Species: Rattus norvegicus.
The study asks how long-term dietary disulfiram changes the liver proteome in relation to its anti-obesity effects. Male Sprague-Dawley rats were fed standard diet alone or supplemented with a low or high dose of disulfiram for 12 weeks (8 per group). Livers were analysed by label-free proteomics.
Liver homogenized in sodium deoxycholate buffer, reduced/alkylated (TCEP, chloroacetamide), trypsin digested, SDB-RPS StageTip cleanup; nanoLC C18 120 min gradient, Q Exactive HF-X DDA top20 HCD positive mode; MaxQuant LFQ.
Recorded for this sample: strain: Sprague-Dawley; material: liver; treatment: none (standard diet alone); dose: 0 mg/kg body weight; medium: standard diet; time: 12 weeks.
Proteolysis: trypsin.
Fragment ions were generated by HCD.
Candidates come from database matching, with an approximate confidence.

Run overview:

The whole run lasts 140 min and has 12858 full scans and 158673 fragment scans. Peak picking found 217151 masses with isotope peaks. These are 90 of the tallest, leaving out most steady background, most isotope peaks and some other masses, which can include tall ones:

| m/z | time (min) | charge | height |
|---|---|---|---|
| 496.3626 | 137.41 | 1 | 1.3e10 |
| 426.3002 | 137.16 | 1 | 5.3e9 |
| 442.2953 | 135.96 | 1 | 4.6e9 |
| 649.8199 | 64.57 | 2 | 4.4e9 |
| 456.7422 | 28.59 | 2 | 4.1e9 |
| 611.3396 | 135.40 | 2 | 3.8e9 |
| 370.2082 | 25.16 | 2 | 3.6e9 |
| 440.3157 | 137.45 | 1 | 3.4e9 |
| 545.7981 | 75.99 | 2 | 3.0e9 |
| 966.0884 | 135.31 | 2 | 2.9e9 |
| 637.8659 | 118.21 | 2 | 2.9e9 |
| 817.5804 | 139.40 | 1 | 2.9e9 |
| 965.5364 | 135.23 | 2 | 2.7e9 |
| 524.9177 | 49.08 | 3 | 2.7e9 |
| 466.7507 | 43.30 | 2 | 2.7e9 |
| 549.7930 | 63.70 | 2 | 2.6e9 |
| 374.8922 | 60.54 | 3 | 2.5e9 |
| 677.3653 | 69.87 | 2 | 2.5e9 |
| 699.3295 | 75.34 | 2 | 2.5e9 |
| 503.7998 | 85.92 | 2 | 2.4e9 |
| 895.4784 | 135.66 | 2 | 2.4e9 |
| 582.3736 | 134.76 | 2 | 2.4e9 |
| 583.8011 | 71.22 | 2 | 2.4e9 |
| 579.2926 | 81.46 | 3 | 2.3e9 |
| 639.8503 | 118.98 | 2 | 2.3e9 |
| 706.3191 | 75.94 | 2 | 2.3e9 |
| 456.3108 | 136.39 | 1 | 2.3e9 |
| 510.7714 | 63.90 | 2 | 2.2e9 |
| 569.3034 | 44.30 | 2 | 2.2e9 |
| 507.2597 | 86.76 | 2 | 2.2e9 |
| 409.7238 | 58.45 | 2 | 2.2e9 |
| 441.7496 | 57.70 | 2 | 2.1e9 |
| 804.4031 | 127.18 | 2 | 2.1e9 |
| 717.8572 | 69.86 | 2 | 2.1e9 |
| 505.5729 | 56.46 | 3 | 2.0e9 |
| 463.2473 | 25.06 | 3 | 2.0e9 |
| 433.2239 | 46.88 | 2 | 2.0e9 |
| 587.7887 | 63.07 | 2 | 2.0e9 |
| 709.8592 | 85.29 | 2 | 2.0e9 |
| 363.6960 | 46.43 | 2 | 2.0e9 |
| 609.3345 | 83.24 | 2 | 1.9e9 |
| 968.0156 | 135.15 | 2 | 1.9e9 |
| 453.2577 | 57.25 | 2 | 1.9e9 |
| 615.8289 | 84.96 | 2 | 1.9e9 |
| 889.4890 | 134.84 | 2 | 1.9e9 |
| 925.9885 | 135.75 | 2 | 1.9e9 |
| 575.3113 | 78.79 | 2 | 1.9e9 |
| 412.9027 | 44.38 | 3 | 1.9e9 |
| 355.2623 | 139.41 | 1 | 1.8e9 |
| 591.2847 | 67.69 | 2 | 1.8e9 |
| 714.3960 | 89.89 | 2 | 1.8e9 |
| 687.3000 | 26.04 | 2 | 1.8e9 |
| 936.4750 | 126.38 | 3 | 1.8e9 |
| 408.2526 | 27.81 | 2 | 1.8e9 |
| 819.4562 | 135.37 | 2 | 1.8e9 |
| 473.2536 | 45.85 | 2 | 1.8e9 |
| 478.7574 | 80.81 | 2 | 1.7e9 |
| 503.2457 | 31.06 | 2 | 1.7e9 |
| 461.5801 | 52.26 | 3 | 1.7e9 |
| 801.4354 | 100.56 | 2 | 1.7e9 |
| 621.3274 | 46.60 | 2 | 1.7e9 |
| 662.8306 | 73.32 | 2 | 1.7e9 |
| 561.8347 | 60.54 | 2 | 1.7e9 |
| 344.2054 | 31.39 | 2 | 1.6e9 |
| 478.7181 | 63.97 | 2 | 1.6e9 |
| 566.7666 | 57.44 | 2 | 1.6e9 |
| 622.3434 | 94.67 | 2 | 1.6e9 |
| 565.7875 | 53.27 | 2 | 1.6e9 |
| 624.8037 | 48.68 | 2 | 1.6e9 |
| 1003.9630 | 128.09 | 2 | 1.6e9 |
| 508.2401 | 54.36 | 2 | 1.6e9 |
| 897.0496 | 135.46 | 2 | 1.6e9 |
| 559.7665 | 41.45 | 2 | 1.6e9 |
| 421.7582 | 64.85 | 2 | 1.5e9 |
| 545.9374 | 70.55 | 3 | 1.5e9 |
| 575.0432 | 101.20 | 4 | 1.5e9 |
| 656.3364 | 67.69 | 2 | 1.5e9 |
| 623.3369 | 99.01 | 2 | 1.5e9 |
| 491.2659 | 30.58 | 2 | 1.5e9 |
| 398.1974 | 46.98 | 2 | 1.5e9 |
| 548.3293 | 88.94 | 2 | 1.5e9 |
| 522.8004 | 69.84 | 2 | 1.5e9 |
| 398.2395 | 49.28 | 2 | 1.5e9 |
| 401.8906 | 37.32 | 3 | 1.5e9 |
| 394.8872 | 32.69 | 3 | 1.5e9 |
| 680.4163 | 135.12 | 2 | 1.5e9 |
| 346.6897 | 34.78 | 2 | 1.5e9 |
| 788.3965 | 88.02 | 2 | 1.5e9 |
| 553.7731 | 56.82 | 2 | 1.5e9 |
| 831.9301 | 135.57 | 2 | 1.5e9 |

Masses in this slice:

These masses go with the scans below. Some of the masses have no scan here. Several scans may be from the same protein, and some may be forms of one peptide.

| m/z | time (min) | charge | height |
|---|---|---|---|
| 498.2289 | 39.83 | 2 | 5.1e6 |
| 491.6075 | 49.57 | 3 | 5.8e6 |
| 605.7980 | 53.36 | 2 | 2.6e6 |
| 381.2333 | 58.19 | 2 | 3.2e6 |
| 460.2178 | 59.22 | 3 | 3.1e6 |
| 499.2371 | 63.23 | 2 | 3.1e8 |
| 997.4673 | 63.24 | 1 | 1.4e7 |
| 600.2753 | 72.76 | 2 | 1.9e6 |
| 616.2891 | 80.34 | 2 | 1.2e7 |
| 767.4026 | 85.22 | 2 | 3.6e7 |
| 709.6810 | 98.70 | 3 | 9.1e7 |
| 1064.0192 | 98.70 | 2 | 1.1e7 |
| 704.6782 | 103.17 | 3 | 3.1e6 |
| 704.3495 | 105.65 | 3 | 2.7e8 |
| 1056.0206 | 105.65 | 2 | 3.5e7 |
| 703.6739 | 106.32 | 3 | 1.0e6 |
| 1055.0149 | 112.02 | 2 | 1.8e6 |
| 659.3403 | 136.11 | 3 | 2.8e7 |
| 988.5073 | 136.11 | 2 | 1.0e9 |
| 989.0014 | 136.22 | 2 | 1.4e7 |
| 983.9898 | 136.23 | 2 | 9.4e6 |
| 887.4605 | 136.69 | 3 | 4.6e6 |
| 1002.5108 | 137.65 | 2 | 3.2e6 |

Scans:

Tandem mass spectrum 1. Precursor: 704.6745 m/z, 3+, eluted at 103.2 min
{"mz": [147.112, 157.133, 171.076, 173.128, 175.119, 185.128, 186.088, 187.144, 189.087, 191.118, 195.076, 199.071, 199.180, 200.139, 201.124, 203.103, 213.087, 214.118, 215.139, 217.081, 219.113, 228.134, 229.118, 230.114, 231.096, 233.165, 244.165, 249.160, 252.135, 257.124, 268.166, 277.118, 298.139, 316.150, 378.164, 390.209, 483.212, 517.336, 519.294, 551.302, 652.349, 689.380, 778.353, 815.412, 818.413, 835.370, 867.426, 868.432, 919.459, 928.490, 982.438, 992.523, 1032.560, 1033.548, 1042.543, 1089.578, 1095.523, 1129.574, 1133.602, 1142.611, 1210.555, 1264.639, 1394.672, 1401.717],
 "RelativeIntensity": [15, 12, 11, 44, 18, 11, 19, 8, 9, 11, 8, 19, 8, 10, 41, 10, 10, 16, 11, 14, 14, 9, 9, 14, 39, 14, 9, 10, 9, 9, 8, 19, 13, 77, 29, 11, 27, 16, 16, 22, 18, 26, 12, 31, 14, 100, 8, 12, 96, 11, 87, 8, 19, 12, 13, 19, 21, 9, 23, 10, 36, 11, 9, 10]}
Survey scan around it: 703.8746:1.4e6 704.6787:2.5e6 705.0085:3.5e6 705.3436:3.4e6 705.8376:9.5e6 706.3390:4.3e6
Fragment matches:
147.11	y1 +K
517.34	y4 +KLE
689.38	y6 +GN(+0.98)
818.41	y7 +E
1032.56	y9 +LT
1133.60	y10 +T
1264.64	y11 +M
217.08	b2 +ES
316.15	b3 +V
199.07	b2-H2O
298.14	b3-H2O
483.21	b5-H2O
189.09	a2
257.12	int(NAA)
Putative peptide: ESVNAAFEMTLTEGN(+0.98)KLEK [0.95]
From: Enoyl-CoA hydratase, mitochondrial (Echs1, P14604)

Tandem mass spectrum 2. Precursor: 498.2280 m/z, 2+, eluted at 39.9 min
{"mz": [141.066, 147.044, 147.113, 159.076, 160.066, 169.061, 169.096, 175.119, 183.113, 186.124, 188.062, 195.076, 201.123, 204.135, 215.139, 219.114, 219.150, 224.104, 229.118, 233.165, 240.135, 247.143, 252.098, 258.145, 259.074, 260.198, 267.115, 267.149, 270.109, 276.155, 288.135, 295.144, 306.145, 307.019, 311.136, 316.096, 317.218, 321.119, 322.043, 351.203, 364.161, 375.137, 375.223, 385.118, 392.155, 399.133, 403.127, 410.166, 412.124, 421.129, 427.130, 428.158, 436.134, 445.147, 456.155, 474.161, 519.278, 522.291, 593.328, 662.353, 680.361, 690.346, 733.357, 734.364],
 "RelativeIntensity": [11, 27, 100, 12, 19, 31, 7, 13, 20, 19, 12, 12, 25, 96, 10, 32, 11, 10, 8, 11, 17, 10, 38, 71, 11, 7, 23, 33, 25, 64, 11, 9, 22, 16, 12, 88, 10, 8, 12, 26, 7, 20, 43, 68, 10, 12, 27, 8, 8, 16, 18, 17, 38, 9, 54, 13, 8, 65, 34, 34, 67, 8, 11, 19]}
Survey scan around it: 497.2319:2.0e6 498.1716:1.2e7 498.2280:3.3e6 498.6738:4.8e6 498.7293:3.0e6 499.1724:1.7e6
Fragment matches:
147.11	y1 +K
276.16	y2 +E
375.22	y3 +V
522.29	y4 +F
593.33	y5 +A
680.36	y6 +S
169.06	b2 +(-18.01)-EG
316.10	b3 +M(+15.99)
403.13	b4 +S
474.16	b5 +A
258.15	y2-H2O
662.35	y6-H2O
252.10	b3-CH4SO
385.12	b4-H2O
410.17	b5-CH4SO
456.16	b5-H2O
141.07	a2
159.08	int(SA)
201.12	int(VE-CO)
219.11	int(AF)
219.15	int(FV-CO)
229.12	int(VE)
247.14	int(FV)
288.14	int(SAF-H2O)
306.15	int(SAF)
Putative peptide: (-18.01)-EGM(+15.99)SAFVEK [0.75]; or anything else [0.25]
From: Enoyl-CoA hydratase, mitochondrial (Echs1, P14604), if the peptide is right

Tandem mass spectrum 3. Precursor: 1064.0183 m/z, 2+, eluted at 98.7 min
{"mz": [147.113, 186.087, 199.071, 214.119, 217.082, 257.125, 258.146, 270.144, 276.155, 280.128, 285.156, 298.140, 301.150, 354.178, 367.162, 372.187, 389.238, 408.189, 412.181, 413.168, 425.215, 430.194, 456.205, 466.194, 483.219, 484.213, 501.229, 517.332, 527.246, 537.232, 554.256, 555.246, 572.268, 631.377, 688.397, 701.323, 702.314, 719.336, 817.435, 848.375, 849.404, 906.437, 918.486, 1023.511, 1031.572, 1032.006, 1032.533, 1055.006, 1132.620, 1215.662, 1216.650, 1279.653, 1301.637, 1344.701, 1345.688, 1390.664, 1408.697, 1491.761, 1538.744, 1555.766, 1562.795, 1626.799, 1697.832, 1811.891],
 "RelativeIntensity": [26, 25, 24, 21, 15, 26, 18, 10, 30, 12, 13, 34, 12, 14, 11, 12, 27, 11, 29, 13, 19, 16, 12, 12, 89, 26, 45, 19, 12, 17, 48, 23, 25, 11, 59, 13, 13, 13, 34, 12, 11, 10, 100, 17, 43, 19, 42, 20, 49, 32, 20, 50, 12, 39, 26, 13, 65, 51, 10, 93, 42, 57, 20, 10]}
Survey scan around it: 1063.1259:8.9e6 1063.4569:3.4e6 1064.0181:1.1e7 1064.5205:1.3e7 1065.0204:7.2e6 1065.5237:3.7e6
Against scan 1, this peptide measures about 15.02 Da heavier. The peaks in common include scan 1's b2, y1 and y4. Shifted by that mass: scan 1's y11 to 1279.65.
Fragment matches:
147.11	y1 +K
276.16	y2 +E
389.24	y3 +L
517.33	y4 +K
631.38	y5 +N
688.40	y6 +G
817.44	y7 +E
918.49	y8 +T
1031.57	y9 +L
1132.62	y10 +T
1279.65	y11 +M(+15.99)
1408.70	y12 +E
1555.77	y13 +F
1626.80	y14 +A
1697.83	y15 +A
1811.89	y16 +N
906.44	y16++
217.08	b2 +ES
430.19	b4 +VN
501.23	b5 +A
572.27	b6 +A
719.34	b7 +F
848.38	b8 +E
258.15	y2-H2O
1215.66	y11-CH4SO
1344.70	y12-CH4SO
1491.76	y13-CH4SO
1538.74	y13-NH3
1562.80	y14-CH4SO
199.07	b2-H2O
298.14	b3-H2O
412.18	b4-H2O
413.17	b4-NH3
483.22	b5-H2O
554.26	b6-H2O
555.25	b6-NH3
701.32	b7-H2O
702.31	b7-NH3
1055.01	precursor-H2O++
186.09	int(NA)
214.12	int(VN)
257.13	int(NAA)
285.16	int(VNA)
301.15	int(SVN)
372.19	int(SVNA)
Putative peptide: ESVNAAFEM(+15.99)TLTEGNKLEK [0.99]
From: Enoyl-CoA hydratase, mitochondrial (Echs1, P14604)

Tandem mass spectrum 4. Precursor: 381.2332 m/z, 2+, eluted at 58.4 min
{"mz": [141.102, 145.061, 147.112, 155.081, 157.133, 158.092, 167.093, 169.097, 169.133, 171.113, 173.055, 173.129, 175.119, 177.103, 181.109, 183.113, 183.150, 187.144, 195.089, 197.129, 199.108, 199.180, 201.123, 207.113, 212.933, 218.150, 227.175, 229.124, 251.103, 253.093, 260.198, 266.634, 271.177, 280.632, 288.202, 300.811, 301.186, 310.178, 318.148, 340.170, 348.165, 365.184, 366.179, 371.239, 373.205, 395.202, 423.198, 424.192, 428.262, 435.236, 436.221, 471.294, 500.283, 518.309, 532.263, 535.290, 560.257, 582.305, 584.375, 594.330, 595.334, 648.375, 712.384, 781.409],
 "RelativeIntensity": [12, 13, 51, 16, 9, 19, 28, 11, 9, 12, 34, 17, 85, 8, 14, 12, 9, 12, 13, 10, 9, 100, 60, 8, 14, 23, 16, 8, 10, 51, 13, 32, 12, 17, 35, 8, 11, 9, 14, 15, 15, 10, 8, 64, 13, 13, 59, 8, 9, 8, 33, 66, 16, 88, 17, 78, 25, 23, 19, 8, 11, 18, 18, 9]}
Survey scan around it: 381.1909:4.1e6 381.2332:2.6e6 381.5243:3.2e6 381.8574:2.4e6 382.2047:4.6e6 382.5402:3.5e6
Fragment matches:
147.11	y1 +K
218.15	y2 +A
365.18	y3 +M(+15.99)
436.22	y4 +A
535.29	y5 +V
648.38	y6 +I
227.18	b2 +II
201.12	y2-NH3
301.19	y3-CH4SO
471.29	y5-CH4SO
584.38	y6-CH4SO
199.18	a2
318.15	int(VAM(+15.99))
Putative peptide: IIVAM(+15.99)AK [0.99]
From: Enoyl-CoA hydratase, mitochondrial (Echs1, P14604)
Another precursor seems to contribute: HDLGHFM(+15.99)LR/3 at m/z 381.19, with y1 175.12, b2 253.09, y2 288.20, b3 366.18, b4 423.20, y3 435.24, b5 560.26, y4 582.31

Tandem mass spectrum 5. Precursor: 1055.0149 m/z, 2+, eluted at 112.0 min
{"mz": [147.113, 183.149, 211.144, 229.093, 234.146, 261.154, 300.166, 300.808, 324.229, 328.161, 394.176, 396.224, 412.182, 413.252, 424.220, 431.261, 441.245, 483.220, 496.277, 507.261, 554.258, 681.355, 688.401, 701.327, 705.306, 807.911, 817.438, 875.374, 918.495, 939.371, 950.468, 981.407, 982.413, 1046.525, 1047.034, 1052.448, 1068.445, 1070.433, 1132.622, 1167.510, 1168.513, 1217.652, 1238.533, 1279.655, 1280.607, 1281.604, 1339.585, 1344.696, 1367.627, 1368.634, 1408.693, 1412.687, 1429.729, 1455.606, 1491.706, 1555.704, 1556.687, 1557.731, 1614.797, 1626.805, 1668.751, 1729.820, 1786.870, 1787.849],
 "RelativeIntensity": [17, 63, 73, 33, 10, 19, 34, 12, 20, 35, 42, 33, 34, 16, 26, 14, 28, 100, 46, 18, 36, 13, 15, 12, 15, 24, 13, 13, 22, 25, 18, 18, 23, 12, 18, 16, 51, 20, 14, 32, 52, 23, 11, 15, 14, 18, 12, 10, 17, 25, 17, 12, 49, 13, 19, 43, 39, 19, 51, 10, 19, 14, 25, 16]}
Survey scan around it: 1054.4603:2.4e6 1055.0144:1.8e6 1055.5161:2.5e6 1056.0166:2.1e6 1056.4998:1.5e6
Compared with scan 3, the neutral mass is about 18.01 Da lighter. Shared peaks include scan 3's y1, y6, y7, y8, y10, y11, y12 and y14. Shifted by that mass: scan 3's b4 to 412.18, b5 to 483.22, b6 to 554.26, b7 to 701.33.
Fragment matches:
147.11	y1 +K
688.40	y6
817.44	y7 +E
918.50	y8 +T
1132.62	y10 +TL
1279.66	y11 +M(+15.99)
1408.69	y12 +E
1626.81	y14 +AF
412.18	b4
483.22	b5 +A
554.26	b6 +A
701.33	b7 +F
1344.70	y12-CH4SO
394.18	b4-H2O
300.17	int(GNK)
413.25	int(GNKL)
Putative peptide: (-18.01)-ESVNAAFEM(+15.99)TLTEGNKLEK [0.70]; or anything else [0.30]
From: Enoyl-CoA hydratase, mitochondrial (Echs1, P14604), if the peptide is right

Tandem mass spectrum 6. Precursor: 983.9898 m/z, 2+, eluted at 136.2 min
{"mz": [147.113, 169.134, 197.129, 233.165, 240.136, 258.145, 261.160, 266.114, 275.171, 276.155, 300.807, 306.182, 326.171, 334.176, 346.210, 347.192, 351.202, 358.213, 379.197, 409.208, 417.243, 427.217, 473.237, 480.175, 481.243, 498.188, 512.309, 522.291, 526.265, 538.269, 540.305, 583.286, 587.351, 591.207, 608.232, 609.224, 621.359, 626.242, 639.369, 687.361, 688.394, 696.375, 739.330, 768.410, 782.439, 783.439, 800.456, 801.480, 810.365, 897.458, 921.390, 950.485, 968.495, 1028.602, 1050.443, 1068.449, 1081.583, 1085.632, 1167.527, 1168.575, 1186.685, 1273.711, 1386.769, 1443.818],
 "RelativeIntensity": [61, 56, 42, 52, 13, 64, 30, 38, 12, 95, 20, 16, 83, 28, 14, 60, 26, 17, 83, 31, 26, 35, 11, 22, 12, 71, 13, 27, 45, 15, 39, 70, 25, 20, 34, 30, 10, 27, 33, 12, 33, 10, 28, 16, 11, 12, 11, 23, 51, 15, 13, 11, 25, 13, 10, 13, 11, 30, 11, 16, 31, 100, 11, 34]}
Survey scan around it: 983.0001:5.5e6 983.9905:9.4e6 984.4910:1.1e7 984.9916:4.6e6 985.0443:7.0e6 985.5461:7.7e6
Fragment matches:
147.11	y1 +K
276.16	y2 +E
347.19	y3 +A
498.19	y4 +C(+47.98)
626.24	y5 +Q
739.33	y6 +I
810.37	y7 +A
1068.45	y9 +EE
1167.53	y10 +V
261.16	b2 +IF
358.21	b3 +P
800.46	b7
258.15	y2-H2O
480.18	y4-H2O
608.23	y5-H2O
609.22	y5-NH3
921.39	y8-H2O
1050.44	y9-H2O
782.44	b7-H2O
233.17	a2
326.17	int(PVE)
427.22	int(PVET)
473.24	int(FPVE)
540.31	int(PVETL)
639.37	int(PVETLV)
Putative peptide: IFPVETLVEEAIQC(+47.98)AEK [0.90]
From: Enoyl-CoA hydratase, mitochondrial (Echs1, P14604)

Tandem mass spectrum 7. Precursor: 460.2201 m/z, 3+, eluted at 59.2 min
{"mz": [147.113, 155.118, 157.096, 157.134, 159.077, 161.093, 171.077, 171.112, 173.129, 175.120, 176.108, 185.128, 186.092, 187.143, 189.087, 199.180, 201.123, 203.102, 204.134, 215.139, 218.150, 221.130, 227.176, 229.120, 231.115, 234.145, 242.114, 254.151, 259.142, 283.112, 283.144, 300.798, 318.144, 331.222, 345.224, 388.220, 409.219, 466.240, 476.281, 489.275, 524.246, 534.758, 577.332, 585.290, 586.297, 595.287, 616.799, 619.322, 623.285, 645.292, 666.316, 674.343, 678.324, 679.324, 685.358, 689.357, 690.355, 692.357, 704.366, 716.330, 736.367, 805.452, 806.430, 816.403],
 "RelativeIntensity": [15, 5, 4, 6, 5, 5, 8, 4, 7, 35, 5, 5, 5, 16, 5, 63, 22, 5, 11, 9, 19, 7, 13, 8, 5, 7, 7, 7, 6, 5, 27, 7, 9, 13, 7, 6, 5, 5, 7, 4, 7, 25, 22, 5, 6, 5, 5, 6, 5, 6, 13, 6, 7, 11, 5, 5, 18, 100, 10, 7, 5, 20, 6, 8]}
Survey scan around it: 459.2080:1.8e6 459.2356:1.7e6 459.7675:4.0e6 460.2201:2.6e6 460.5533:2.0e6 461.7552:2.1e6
Fragment matches:
175.12	y1 +R
331.22	y2 +R
534.76	y9++
645.29	y5-NH3
716.33	y6-NH3
283.14	a2
Putative peptide: FYSTFATDDRR [0.55]; or anything else [0.45]
From: Enoyl-CoA hydratase, mitochondrial (Echs1, P14604), if the peptide is right

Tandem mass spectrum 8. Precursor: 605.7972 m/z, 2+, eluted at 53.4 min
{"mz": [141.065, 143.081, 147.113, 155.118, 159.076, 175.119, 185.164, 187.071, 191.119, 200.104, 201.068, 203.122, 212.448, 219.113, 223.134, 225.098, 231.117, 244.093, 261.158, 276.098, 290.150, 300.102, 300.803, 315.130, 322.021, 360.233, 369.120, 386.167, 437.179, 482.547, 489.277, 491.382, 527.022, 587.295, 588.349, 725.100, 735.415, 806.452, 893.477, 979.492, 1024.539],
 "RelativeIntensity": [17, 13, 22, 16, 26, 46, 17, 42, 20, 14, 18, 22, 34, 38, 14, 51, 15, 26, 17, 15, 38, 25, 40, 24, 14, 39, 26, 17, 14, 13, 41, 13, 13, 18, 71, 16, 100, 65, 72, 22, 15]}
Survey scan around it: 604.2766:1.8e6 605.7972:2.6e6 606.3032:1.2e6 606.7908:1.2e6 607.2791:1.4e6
Fragment matches:
175.12	y1 +R
360.23	y2 +K(+57.02)
489.28	y3 +E
588.35	y4 +V
735.42	y5 +F
806.45	y6 +A
893.48	y7 +S
187.07	b2 +EG
300.10	b3-H2O
159.08	a2
191.12	int(AF-CO)
219.11	int(AF)
Putative peptide: EGMSAFVEK(+57.02)R [0.75]; or anything else [0.25]
From: Enoyl-CoA hydratase, mitochondrial (Echs1, P14604), if the peptide is right

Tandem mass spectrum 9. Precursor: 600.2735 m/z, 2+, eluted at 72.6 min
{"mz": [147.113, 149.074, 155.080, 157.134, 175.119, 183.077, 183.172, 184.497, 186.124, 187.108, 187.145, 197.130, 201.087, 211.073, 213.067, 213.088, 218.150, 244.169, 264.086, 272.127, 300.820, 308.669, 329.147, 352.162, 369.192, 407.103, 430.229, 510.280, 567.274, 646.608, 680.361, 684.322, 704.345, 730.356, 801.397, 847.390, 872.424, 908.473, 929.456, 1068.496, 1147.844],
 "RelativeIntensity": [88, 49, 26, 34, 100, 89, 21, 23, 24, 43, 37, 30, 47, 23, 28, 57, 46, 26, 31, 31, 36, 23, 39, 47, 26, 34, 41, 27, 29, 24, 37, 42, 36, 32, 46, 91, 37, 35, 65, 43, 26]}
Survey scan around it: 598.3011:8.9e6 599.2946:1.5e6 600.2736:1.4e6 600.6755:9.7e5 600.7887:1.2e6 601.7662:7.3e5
Fragment matches:
147.11	y1 +K
567.27	y5
680.36	y6 +I
908.47	y8 +DI
1068.50	y9 +C(+57.02)
407.10	b3 +MC(+57.02)D
264.09	a2
Putative peptide: MC(+57.02)DIIYAGEK [0.99]
From: Enoyl-CoA hydratase, mitochondrial (Echs1, P14604)

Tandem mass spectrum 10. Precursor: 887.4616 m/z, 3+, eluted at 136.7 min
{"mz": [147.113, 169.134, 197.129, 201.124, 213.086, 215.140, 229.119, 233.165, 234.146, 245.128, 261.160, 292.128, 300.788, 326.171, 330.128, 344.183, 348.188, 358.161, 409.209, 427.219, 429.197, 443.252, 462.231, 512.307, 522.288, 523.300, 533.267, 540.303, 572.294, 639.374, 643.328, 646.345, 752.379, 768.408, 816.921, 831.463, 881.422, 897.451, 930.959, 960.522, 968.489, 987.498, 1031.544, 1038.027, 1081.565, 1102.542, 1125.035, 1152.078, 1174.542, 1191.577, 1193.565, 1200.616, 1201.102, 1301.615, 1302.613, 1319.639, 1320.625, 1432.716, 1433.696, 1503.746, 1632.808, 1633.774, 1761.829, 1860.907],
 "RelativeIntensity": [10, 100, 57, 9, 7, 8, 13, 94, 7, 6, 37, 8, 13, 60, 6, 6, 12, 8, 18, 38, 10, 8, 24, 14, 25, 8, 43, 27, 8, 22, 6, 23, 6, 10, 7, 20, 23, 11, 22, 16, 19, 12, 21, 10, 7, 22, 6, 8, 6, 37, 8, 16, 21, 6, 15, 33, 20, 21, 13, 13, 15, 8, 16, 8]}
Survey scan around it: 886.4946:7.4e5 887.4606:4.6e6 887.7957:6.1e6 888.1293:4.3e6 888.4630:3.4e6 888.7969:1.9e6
Compared with scan 6, this peptide measures about 693.40 Da heavier. The peaks in common include that scan's b2 and y1. Moved by the same mass: that scan's y4 to 1191.58 (y10 here), y5 to 1319.64 (y11 here), y6 to 1432.72 (y12 here), y7 to 1503.75 (y13 here), y9 to 1761.83 (y15 here).
Fragment matches:
147.11	y1 +K
234.15	y2 +S
348.19	y3 +N
462.23	y4 +N
533.27	y5 +A
646.35	y6 +I
831.46	y7 +K(+57.02)
960.52	y8 +E
1031.54	y9 +A
1191.58	y10 +C(+57.02)
1319.64	y11 +Q
1432.72	y12 +I
1503.75	y13 +A
752.38	y13++
1632.81	y14 +E
1761.83	y15 +E
881.42	y15++
1860.91	y16 +V
930.96	y16++
987.50	y17++ +L
1038.03	y18++ +T
1102.54	y19++ +E
1152.08	y20++ +V
1200.62	y21++ +P
261.16	b2 +IF
1174.54	y10-NH3
1301.62	y11-H2O
1302.61	y11-NH3
233.17	a2
169.13	int(PV-CO)
197.13	int(PV)
201.12	int(VE-CO)
215.14	int(TL)
229.12	int(VE)
245.13	int(FP)
326.17	int(PVE)
330.13	int(EEA)
344.18	int(ETL)
358.16	int(VEE)
427.22	int(PVET)
429.20	int(VEEA)
443.25	int(VETL)
540.30	int(PVETL)
639.37	int(PVETLV)
Putative peptide: IFPVETLVEEAIQC(+57.02)AEK(+57.02)IANNSK [0.90]
From: Enoyl-CoA hydratase, mitochondrial (Echs1, P14604)

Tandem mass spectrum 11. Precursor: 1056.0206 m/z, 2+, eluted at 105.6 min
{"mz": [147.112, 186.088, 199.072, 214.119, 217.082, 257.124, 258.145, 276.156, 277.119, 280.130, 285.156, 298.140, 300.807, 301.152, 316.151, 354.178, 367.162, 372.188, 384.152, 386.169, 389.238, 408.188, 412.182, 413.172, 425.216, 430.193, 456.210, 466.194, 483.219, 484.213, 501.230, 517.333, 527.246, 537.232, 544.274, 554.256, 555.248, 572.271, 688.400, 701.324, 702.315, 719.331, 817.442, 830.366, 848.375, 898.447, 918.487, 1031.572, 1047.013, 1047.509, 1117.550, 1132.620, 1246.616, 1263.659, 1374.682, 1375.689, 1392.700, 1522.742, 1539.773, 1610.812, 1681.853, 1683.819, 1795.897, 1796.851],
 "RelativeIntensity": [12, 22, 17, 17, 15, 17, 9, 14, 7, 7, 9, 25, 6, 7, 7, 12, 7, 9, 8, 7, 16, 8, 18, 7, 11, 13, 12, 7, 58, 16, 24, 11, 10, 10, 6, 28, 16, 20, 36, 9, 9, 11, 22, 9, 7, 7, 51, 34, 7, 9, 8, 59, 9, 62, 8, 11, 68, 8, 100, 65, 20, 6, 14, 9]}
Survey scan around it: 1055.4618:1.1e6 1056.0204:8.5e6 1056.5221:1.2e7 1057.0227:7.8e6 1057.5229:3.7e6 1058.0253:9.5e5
Against scan 1, this peptide measures about 0.98 Da lighter. Recurring here: that scan's b2, b3, y1 and y4. Moved by the same mass: that scan's y6 to 688.40, y7 to 817.44, y9 to 1031.57, y10 to 1132.62, y11 to 1263.66.
Fragment matches:
147.11	y1 +K
276.16	y2 +E
389.24	y3 +L
517.33	y4 +K
688.40	y6 +GN
817.44	y7 +E
918.49	y8 +T
1031.57	y9 +L
1132.62	y10 +T
1263.66	y11 +M
1392.70	y12 +E
1539.77	y13 +F
1610.81	y14 +A
1681.85	y15 +A
1795.90	y16 +N
898.45	y16++
217.08	b2 +ES
316.15	b3 +V
430.19	b4 +N
501.23	b5 +A
572.27	b6 +A
719.33	b7 +F
848.38	b8 +E
258.15	y2-H2O
1374.68	y12-H2O
1375.69	y12-NH3
1522.74	y13-NH3
199.07	b2-H2O
298.14	b3-H2O
412.18	b4-H2O
413.17	b4-NH3
483.22	b5-H2O
554.26	b6-H2O
555.25	b6-NH3
701.32	b7-H2O
702.32	b7-NH3
830.37	b8-H2O
544.27	a6
1047.01	precursor-H2O++
1047.51	precursor-NH3++
186.09	int(NA)
214.12	int(VN)
257.12	int(NAA)
277.12	int(FE)
285.16	int(VNA)
301.15	int(SVN)
372.19	int(SVNA)
Putative peptide: ESVNAAFEMTLTEGNKLEK [0.99]
From: Enoyl-CoA hydratase, mitochondrial (Echs1, P14604)

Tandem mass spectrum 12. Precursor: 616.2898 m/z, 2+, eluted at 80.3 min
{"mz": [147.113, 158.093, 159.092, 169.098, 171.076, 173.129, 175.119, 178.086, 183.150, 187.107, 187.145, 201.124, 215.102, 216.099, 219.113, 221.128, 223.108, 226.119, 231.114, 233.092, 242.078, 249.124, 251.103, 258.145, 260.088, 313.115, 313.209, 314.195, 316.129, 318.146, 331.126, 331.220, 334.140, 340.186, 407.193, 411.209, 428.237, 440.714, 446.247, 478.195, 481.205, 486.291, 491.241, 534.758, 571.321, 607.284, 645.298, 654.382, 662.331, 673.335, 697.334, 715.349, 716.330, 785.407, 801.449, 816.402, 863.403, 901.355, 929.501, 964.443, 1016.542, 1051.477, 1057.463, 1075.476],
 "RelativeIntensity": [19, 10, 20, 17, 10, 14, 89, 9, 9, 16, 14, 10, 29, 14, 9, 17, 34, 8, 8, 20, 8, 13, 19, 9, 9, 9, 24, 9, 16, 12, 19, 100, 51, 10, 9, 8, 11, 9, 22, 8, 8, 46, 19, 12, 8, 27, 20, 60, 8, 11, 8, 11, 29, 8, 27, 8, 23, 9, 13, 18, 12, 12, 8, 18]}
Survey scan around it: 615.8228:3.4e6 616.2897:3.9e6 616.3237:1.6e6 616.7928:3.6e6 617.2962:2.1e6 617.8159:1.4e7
Fragment matches:
175.12	y1 +R
331.22	y2 +R
446.25	y3 +D
440.71	y7++
491.24	y8++ +T
534.76	y9++ +S
251.10	b2 +YS
901.36	b8
1057.46	b9 +R
158.09	y1-NH3
313.21	y2-H2O
314.20	y2-NH3
428.24	y3-H2O
645.30	y5-NH3
715.35	y6-H2O
716.33	y6-NH3
863.40	y7-NH3
964.44	y8-NH3
1051.48	y9-NH3
233.09	b2-H2O
334.14	b3-H2O
481.21	b4-H2O
223.11	a2
607.28	precursor-H2O++
219.11	int(FA)
221.13	int(TF-CO)
231.11	int(TF-H2O)
249.12	int(TF)
407.19	int(STFA)
Putative peptide: YSTFATDDRR [0.99]
From: Enoyl-CoA hydratase, mitochondrial (Echs1, P14604)

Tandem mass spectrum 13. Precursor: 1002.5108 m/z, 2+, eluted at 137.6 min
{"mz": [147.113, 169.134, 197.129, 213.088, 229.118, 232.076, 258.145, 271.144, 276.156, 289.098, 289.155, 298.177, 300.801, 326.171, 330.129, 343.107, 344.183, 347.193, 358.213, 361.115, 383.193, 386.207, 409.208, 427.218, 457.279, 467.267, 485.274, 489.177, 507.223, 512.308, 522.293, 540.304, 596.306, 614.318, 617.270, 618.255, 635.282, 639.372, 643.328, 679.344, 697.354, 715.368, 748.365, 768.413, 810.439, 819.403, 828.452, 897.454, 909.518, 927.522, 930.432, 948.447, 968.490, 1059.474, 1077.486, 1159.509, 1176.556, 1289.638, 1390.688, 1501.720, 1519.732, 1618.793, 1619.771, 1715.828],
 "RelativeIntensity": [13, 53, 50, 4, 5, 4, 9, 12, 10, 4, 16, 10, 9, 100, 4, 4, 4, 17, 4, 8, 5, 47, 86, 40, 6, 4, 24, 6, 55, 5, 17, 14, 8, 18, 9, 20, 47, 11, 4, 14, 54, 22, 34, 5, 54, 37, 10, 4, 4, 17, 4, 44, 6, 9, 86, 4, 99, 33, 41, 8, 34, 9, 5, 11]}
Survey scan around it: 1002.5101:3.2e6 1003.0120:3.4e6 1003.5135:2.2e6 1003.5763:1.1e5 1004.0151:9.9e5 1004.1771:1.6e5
Against scan 6, this peptide measures about 37.04 Da heavier. Shared peaks include that scan's y1, y2 and y3.
Fragment matches:
147.11	y1 +K
276.16	y2 +E
347.19	y3 +A
507.22	y4 +C(+57.02)
635.28	y5 +Q
748.37	y6 +I
819.40	y7 +A
948.45	y8 +E
1077.49	y9 +E
1176.56	y10 +V
1289.64	y11 +L
1390.69	y12 +T
1519.73	y13 +E
1618.79	y14 +V
289.16	b2 +(+27.99)-IF
386.21	b3 +P
485.27	b4 +V
614.32	b5 +E
715.37	b6 +T
828.45	b7 +L
927.52	b8 +V
258.15	y2-H2O
617.27	y5-H2O
618.26	y5-NH3
930.43	y8-H2O
1059.47	y9-H2O
1501.72	y13-H2O
271.14	b2-H2O
467.27	b4-H2O
596.31	b5-H2O
697.35	b6-H2O
810.44	b7-H2O
358.21	a3
457.28	a4
169.13	int(PV-CO)
197.13	int(PV)
229.12	int(VE)
232.08	int(C(+57.02)A)
289.10	int(QC(+57.02))
326.17	int(PVE)
330.13	int(EEA)
343.11	int(C(+57.02)AE-H2O)
344.18	int(ETL)
361.12	int(C(+57.02)AE)
427.22	int(PVET)
489.18	int(QC(+57.02)AE)
540.30	int(PVETL)
639.37	int(PVETLV)
Putative peptide: (+27.99)-IFPVETLVEEAIQC(+57.02)AEK [0.80]; or anything else [0.20]
From: Enoyl-CoA hydratase, mitochondrial (Echs1, P14604), if the peptide is right

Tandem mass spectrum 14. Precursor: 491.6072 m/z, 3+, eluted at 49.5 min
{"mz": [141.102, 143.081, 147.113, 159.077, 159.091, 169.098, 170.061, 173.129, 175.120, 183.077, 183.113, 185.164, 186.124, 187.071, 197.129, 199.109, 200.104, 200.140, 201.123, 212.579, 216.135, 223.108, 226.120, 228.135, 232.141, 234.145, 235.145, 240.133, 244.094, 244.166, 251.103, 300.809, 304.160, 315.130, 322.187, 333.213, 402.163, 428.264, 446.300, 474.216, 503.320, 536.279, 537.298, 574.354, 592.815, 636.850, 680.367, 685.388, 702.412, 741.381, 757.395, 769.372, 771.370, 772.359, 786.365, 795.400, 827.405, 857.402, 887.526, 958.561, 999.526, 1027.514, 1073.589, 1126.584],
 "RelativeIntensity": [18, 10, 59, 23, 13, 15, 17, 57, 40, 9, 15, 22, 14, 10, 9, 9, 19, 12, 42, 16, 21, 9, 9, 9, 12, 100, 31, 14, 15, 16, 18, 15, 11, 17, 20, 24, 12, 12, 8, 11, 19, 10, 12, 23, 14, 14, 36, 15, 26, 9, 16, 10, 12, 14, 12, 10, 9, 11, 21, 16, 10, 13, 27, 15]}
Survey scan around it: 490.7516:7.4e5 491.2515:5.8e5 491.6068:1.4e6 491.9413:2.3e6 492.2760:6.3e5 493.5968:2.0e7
Fragment matches:
147.11	y1 +K
234.15	y2 +S
333.21	y3 +V
446.30	y4 +L
503.32	y5 +G
574.35	y6 +A
702.41	y7 +Q
887.53	y8 +K(+57.02)
958.56	y9 +A
1073.59	y10 +D
537.30	y10++
636.85	y12++ +AQ
680.37	y13++ +S
201.12	b2 +IS
1027.51	b10
216.14	y2-H2O
685.39	y7-NH3
592.82	y11-NH3++
183.11	b2-H2O
173.13	a2
244.17	a3
999.53	a10
159.08	int(SA)
187.07	int(DA)
200.10	int(AQ)
244.09	int(QD)
315.13	int(AQD)
402.16	int(SAQD)
Putative peptide: ISAQDAK(+57.02)QAGLVSK [0.90]
From: Enoyl-CoA hydratase, mitochondrial (Echs1, P14604)

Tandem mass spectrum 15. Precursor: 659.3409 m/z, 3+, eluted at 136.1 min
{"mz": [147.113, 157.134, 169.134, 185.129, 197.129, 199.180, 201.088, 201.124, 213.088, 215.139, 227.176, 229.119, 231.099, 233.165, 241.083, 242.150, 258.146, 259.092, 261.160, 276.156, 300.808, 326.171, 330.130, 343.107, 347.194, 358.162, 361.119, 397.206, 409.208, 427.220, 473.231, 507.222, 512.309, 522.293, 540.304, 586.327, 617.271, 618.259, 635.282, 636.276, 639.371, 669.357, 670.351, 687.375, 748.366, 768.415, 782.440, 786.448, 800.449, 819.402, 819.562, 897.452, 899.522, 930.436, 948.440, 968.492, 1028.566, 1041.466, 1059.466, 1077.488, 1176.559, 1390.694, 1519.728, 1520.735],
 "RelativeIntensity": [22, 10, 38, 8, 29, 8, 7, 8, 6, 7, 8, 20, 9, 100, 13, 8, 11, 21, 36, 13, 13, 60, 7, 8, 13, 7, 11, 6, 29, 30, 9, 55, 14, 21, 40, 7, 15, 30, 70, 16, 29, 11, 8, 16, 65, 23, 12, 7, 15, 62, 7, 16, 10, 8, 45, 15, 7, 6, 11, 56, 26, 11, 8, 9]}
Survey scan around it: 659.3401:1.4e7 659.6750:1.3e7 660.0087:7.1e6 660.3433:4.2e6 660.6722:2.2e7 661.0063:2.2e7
Compared with scan 6, this peptide measures about 9.04 Da heavier. Shared peaks include that scan's b2, b7, y1, y2 and y3. Moved by the same mass: scan 6's y4 to 507.22, y5 to 635.28, y6 to 748.37, y7 to 819.40, y9 to 1077.49.
Fragment matches:
147.11	y1 +K
276.16	y2 +E
347.19	y3 +A
507.22	y4 +C(+57.02)
635.28	y5 +Q
748.37	y6 +I
819.40	y7 +A
948.44	y8 +E
1077.49	y9 +E
1176.56	y10 +V
1390.69	y12 +TL
1519.73	y13 +E
261.16	b2 +IF
586.33	b5 +PVE
687.38	b6 +T
800.45	b7 +L
899.52	b8 +V
1028.57	b9 +E
258.15	y2-H2O
617.27	y5-H2O
618.26	y5-NH3
930.44	y8-H2O
1059.47	y9-H2O
669.36	b6-H2O
782.44	b7-H2O
233.17	a2
157.13	int(AI-CO)
169.13	int(PV-CO)
185.13	int(AI)
197.13	int(PV)
201.09	int(EA)
201.12	int(VE-CO)
213.09	int(ET-H2O)
215.14	int(TL)
229.12	int(VE)
231.10	int(ET)
241.08	int(EE-H2O)
242.15	int(IQ)
259.09	int(EE)
326.17	int(PVE)
330.13	int(EEA)
343.11	int(C(+57.02)AE-H2O)
358.16	int(VEE)
361.12	int(C(+57.02)AE)
427.22	int(PVET)
540.30	int(PVETL)
639.37	int(PVETLV)
1520.74	y13 13C
Putative peptide: IFPVETLVEEAIQC(+57.02)AEK [0.99]
From: Enoyl-CoA hydratase, mitochondrial (Echs1, P14604)

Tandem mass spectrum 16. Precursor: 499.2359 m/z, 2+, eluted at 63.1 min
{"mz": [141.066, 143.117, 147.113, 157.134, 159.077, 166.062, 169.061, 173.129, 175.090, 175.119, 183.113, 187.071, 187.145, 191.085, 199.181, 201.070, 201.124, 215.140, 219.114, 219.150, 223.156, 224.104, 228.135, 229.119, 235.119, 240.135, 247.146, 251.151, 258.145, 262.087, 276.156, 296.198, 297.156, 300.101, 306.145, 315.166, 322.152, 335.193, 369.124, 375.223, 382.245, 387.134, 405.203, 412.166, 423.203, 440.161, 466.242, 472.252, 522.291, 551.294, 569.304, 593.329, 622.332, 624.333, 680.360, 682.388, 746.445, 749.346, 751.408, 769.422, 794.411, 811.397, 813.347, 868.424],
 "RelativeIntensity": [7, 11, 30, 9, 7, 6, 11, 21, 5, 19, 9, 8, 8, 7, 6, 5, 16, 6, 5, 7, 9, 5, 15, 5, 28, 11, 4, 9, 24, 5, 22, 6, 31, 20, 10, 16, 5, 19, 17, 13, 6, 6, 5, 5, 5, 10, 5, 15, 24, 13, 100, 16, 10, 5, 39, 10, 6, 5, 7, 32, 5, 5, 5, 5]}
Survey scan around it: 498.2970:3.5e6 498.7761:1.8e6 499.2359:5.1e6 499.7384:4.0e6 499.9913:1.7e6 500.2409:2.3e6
Fragment matches:
147.11	y1 +K
276.16	y2 +E
375.22	y3 +V
522.29	y4 +F
593.33	y5 +A
680.36	y6 +S
811.40	y7 +M
868.42	y8 +G
187.07	b2 +EG
258.15	y2-H2O
169.06	b2-H2O
300.10	b3-H2O
387.13	b4-H2O
159.08	a2
306.15	int(SAF)
Putative peptide: EGMSAFVEK [0.99]
From: Enoyl-CoA hydratase, mitochondrial (Echs1, P14604)

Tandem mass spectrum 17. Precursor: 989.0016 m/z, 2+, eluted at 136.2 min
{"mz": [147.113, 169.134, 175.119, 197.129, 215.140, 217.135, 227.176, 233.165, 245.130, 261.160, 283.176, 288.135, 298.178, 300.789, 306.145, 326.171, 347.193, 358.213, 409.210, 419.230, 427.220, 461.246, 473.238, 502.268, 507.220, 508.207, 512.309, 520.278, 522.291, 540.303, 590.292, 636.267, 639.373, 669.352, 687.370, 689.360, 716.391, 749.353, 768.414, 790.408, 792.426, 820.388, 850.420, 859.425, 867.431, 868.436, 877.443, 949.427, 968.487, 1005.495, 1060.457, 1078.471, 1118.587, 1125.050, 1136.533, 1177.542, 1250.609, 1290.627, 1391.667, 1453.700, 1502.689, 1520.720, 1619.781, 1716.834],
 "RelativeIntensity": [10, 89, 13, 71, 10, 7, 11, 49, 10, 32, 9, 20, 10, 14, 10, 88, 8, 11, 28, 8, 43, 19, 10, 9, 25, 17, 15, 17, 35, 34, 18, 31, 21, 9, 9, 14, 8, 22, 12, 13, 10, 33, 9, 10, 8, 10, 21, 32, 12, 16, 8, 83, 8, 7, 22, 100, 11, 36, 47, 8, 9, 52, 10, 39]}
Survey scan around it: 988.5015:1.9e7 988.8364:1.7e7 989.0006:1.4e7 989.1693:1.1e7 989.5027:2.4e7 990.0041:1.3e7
Against scan 15, the neutral mass is about 0.99 Da heavier. Recurring here: that scan's b2, b6, y1, y3 and y4. Shifted by that mass: scan 15's y5 to 636.27, y6 to 749.35, y7 to 820.39, y8 to 949.43, y9 to 1078.47.
Fragment matches:
147.11	y1 +K
347.19	y3 +AE
507.22	y4 +C(+57.02)
636.27	y5 +Q(+0.98)
749.35	y6 +I
820.39	y7 +A
949.43	y8 +E
1078.47	y9 +E
1177.54	y10 +V
1290.63	y11 +L
1391.67	y12 +T
1520.72	y13 +E
1619.78	y14 +V
1716.83	y15 +P
261.16	b2 +IF
358.21	b3 +P
687.37	b6 +VET
1060.46	y9-H2O
1502.69	y13-H2O
850.42	y15-NH3++
669.35	b6-H2O
233.17	a2
169.13	int(PV-CO)
197.13	int(PV)
215.14	int(TL)
217.14	int(FP-CO)
245.13	int(FP)
326.17	int(PVE)
427.22	int(PVET)
473.24	int(FPVE)
540.30	int(PVETL)
639.37	int(PVETLV)
Putative peptide: IFPVETLVEEAIQ(+0.98)C(+57.02)AEK [0.99]
From: Enoyl-CoA hydratase, mitochondrial (Echs1, P14604)

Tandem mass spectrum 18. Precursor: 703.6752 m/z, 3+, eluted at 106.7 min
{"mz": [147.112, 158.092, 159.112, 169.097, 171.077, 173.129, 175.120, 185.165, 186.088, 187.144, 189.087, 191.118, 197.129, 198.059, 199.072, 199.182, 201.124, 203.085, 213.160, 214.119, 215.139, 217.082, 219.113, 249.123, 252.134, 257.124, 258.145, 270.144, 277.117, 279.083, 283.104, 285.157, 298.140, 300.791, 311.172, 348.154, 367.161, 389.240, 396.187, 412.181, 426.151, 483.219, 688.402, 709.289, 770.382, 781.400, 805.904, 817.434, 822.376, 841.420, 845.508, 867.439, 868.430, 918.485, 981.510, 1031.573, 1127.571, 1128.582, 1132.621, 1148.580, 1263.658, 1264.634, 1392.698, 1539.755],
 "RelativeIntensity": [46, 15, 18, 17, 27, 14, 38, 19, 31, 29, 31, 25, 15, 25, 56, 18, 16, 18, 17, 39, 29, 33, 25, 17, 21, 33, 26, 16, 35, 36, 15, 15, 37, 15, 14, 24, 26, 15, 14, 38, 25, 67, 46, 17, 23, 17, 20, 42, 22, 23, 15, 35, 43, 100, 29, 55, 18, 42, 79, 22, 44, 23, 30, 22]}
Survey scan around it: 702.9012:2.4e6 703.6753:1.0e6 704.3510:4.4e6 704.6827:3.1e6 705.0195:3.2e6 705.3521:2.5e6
Fragment matches: -
Putative peptide: no confident match

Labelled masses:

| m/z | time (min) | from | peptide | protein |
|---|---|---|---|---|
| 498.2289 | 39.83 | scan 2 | (-18.01)-EGM(+15.99)SAFVEK (uncertain) | Echs1, if the peptide is right |
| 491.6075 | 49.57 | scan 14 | ISAQDAK(+57.02)QAGLVSK | Echs1 |
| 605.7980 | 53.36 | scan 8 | EGMSAFVEK(+57.02)R (uncertain) | Echs1, if the peptide is right |
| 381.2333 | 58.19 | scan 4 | IIVAM(+15.99)AK | Echs1 |
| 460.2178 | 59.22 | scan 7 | FYSTFATDDRR (uncertain) | Echs1, if the peptide is right |
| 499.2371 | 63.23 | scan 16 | EGMSAFVEK | Echs1 |
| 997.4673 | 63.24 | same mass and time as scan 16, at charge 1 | EGMSAFVEK | Echs1 |
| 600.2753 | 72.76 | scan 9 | MC(+57.02)DIIYAGEK | Echs1 |
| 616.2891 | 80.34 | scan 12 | YSTFATDDRR | Echs1 |
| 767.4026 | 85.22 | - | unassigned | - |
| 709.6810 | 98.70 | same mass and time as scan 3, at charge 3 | ESVNAAFEM(+15.99)TLTEGNKLEK | Echs1 |
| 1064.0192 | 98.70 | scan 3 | ESVNAAFEM(+15.99)TLTEGNKLEK | Echs1 |
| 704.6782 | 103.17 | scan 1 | ESVNAAFEMTLTEGN(+0.98)KLEK | Echs1 |
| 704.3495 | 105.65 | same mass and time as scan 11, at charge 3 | ESVNAAFEMTLTEGNKLEK | Echs1 |
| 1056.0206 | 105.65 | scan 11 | ESVNAAFEMTLTEGNKLEK | Echs1 |
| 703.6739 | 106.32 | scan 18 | unassigned | - |
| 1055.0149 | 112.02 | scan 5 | (-18.01)-ESVNAAFEM(+15.99)TLTEGNKLEK (uncertain) | Echs1, if the peptide is right |
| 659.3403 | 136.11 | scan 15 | IFPVETLVEEAIQC(+57.02)AEK | Echs1 |
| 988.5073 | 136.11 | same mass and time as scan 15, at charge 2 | IFPVETLVEEAIQC(+57.02)AEK | Echs1 |
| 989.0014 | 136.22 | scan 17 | IFPVETLVEEAIQ(+0.98)C(+57.02)AEK | Echs1 |
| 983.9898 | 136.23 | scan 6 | IFPVETLVEEAIQC(+47.98)AEK | Echs1 |
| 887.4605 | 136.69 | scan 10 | IFPVETLVEEAIQC(+57.02)AEK(+57.02)IANNSK | Echs1 |
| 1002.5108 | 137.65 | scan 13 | (+27.99)-IFPVETLVEEAIQC(+57.02)AEK (uncertain) | Echs1, if the peptide is right |

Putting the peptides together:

- Scans 1, 3, 4, 6, 9, 10, 11, 12, 14, 15, 16 and 17: 8 peptides of Enoyl-CoA hydratase, mitochondrial (Echs1, P14604). These scans cover residues 148-157, 198-260 and 264-282 of its 290 residues. Scans 2, 5, 7, 8 and 13 may belong here too.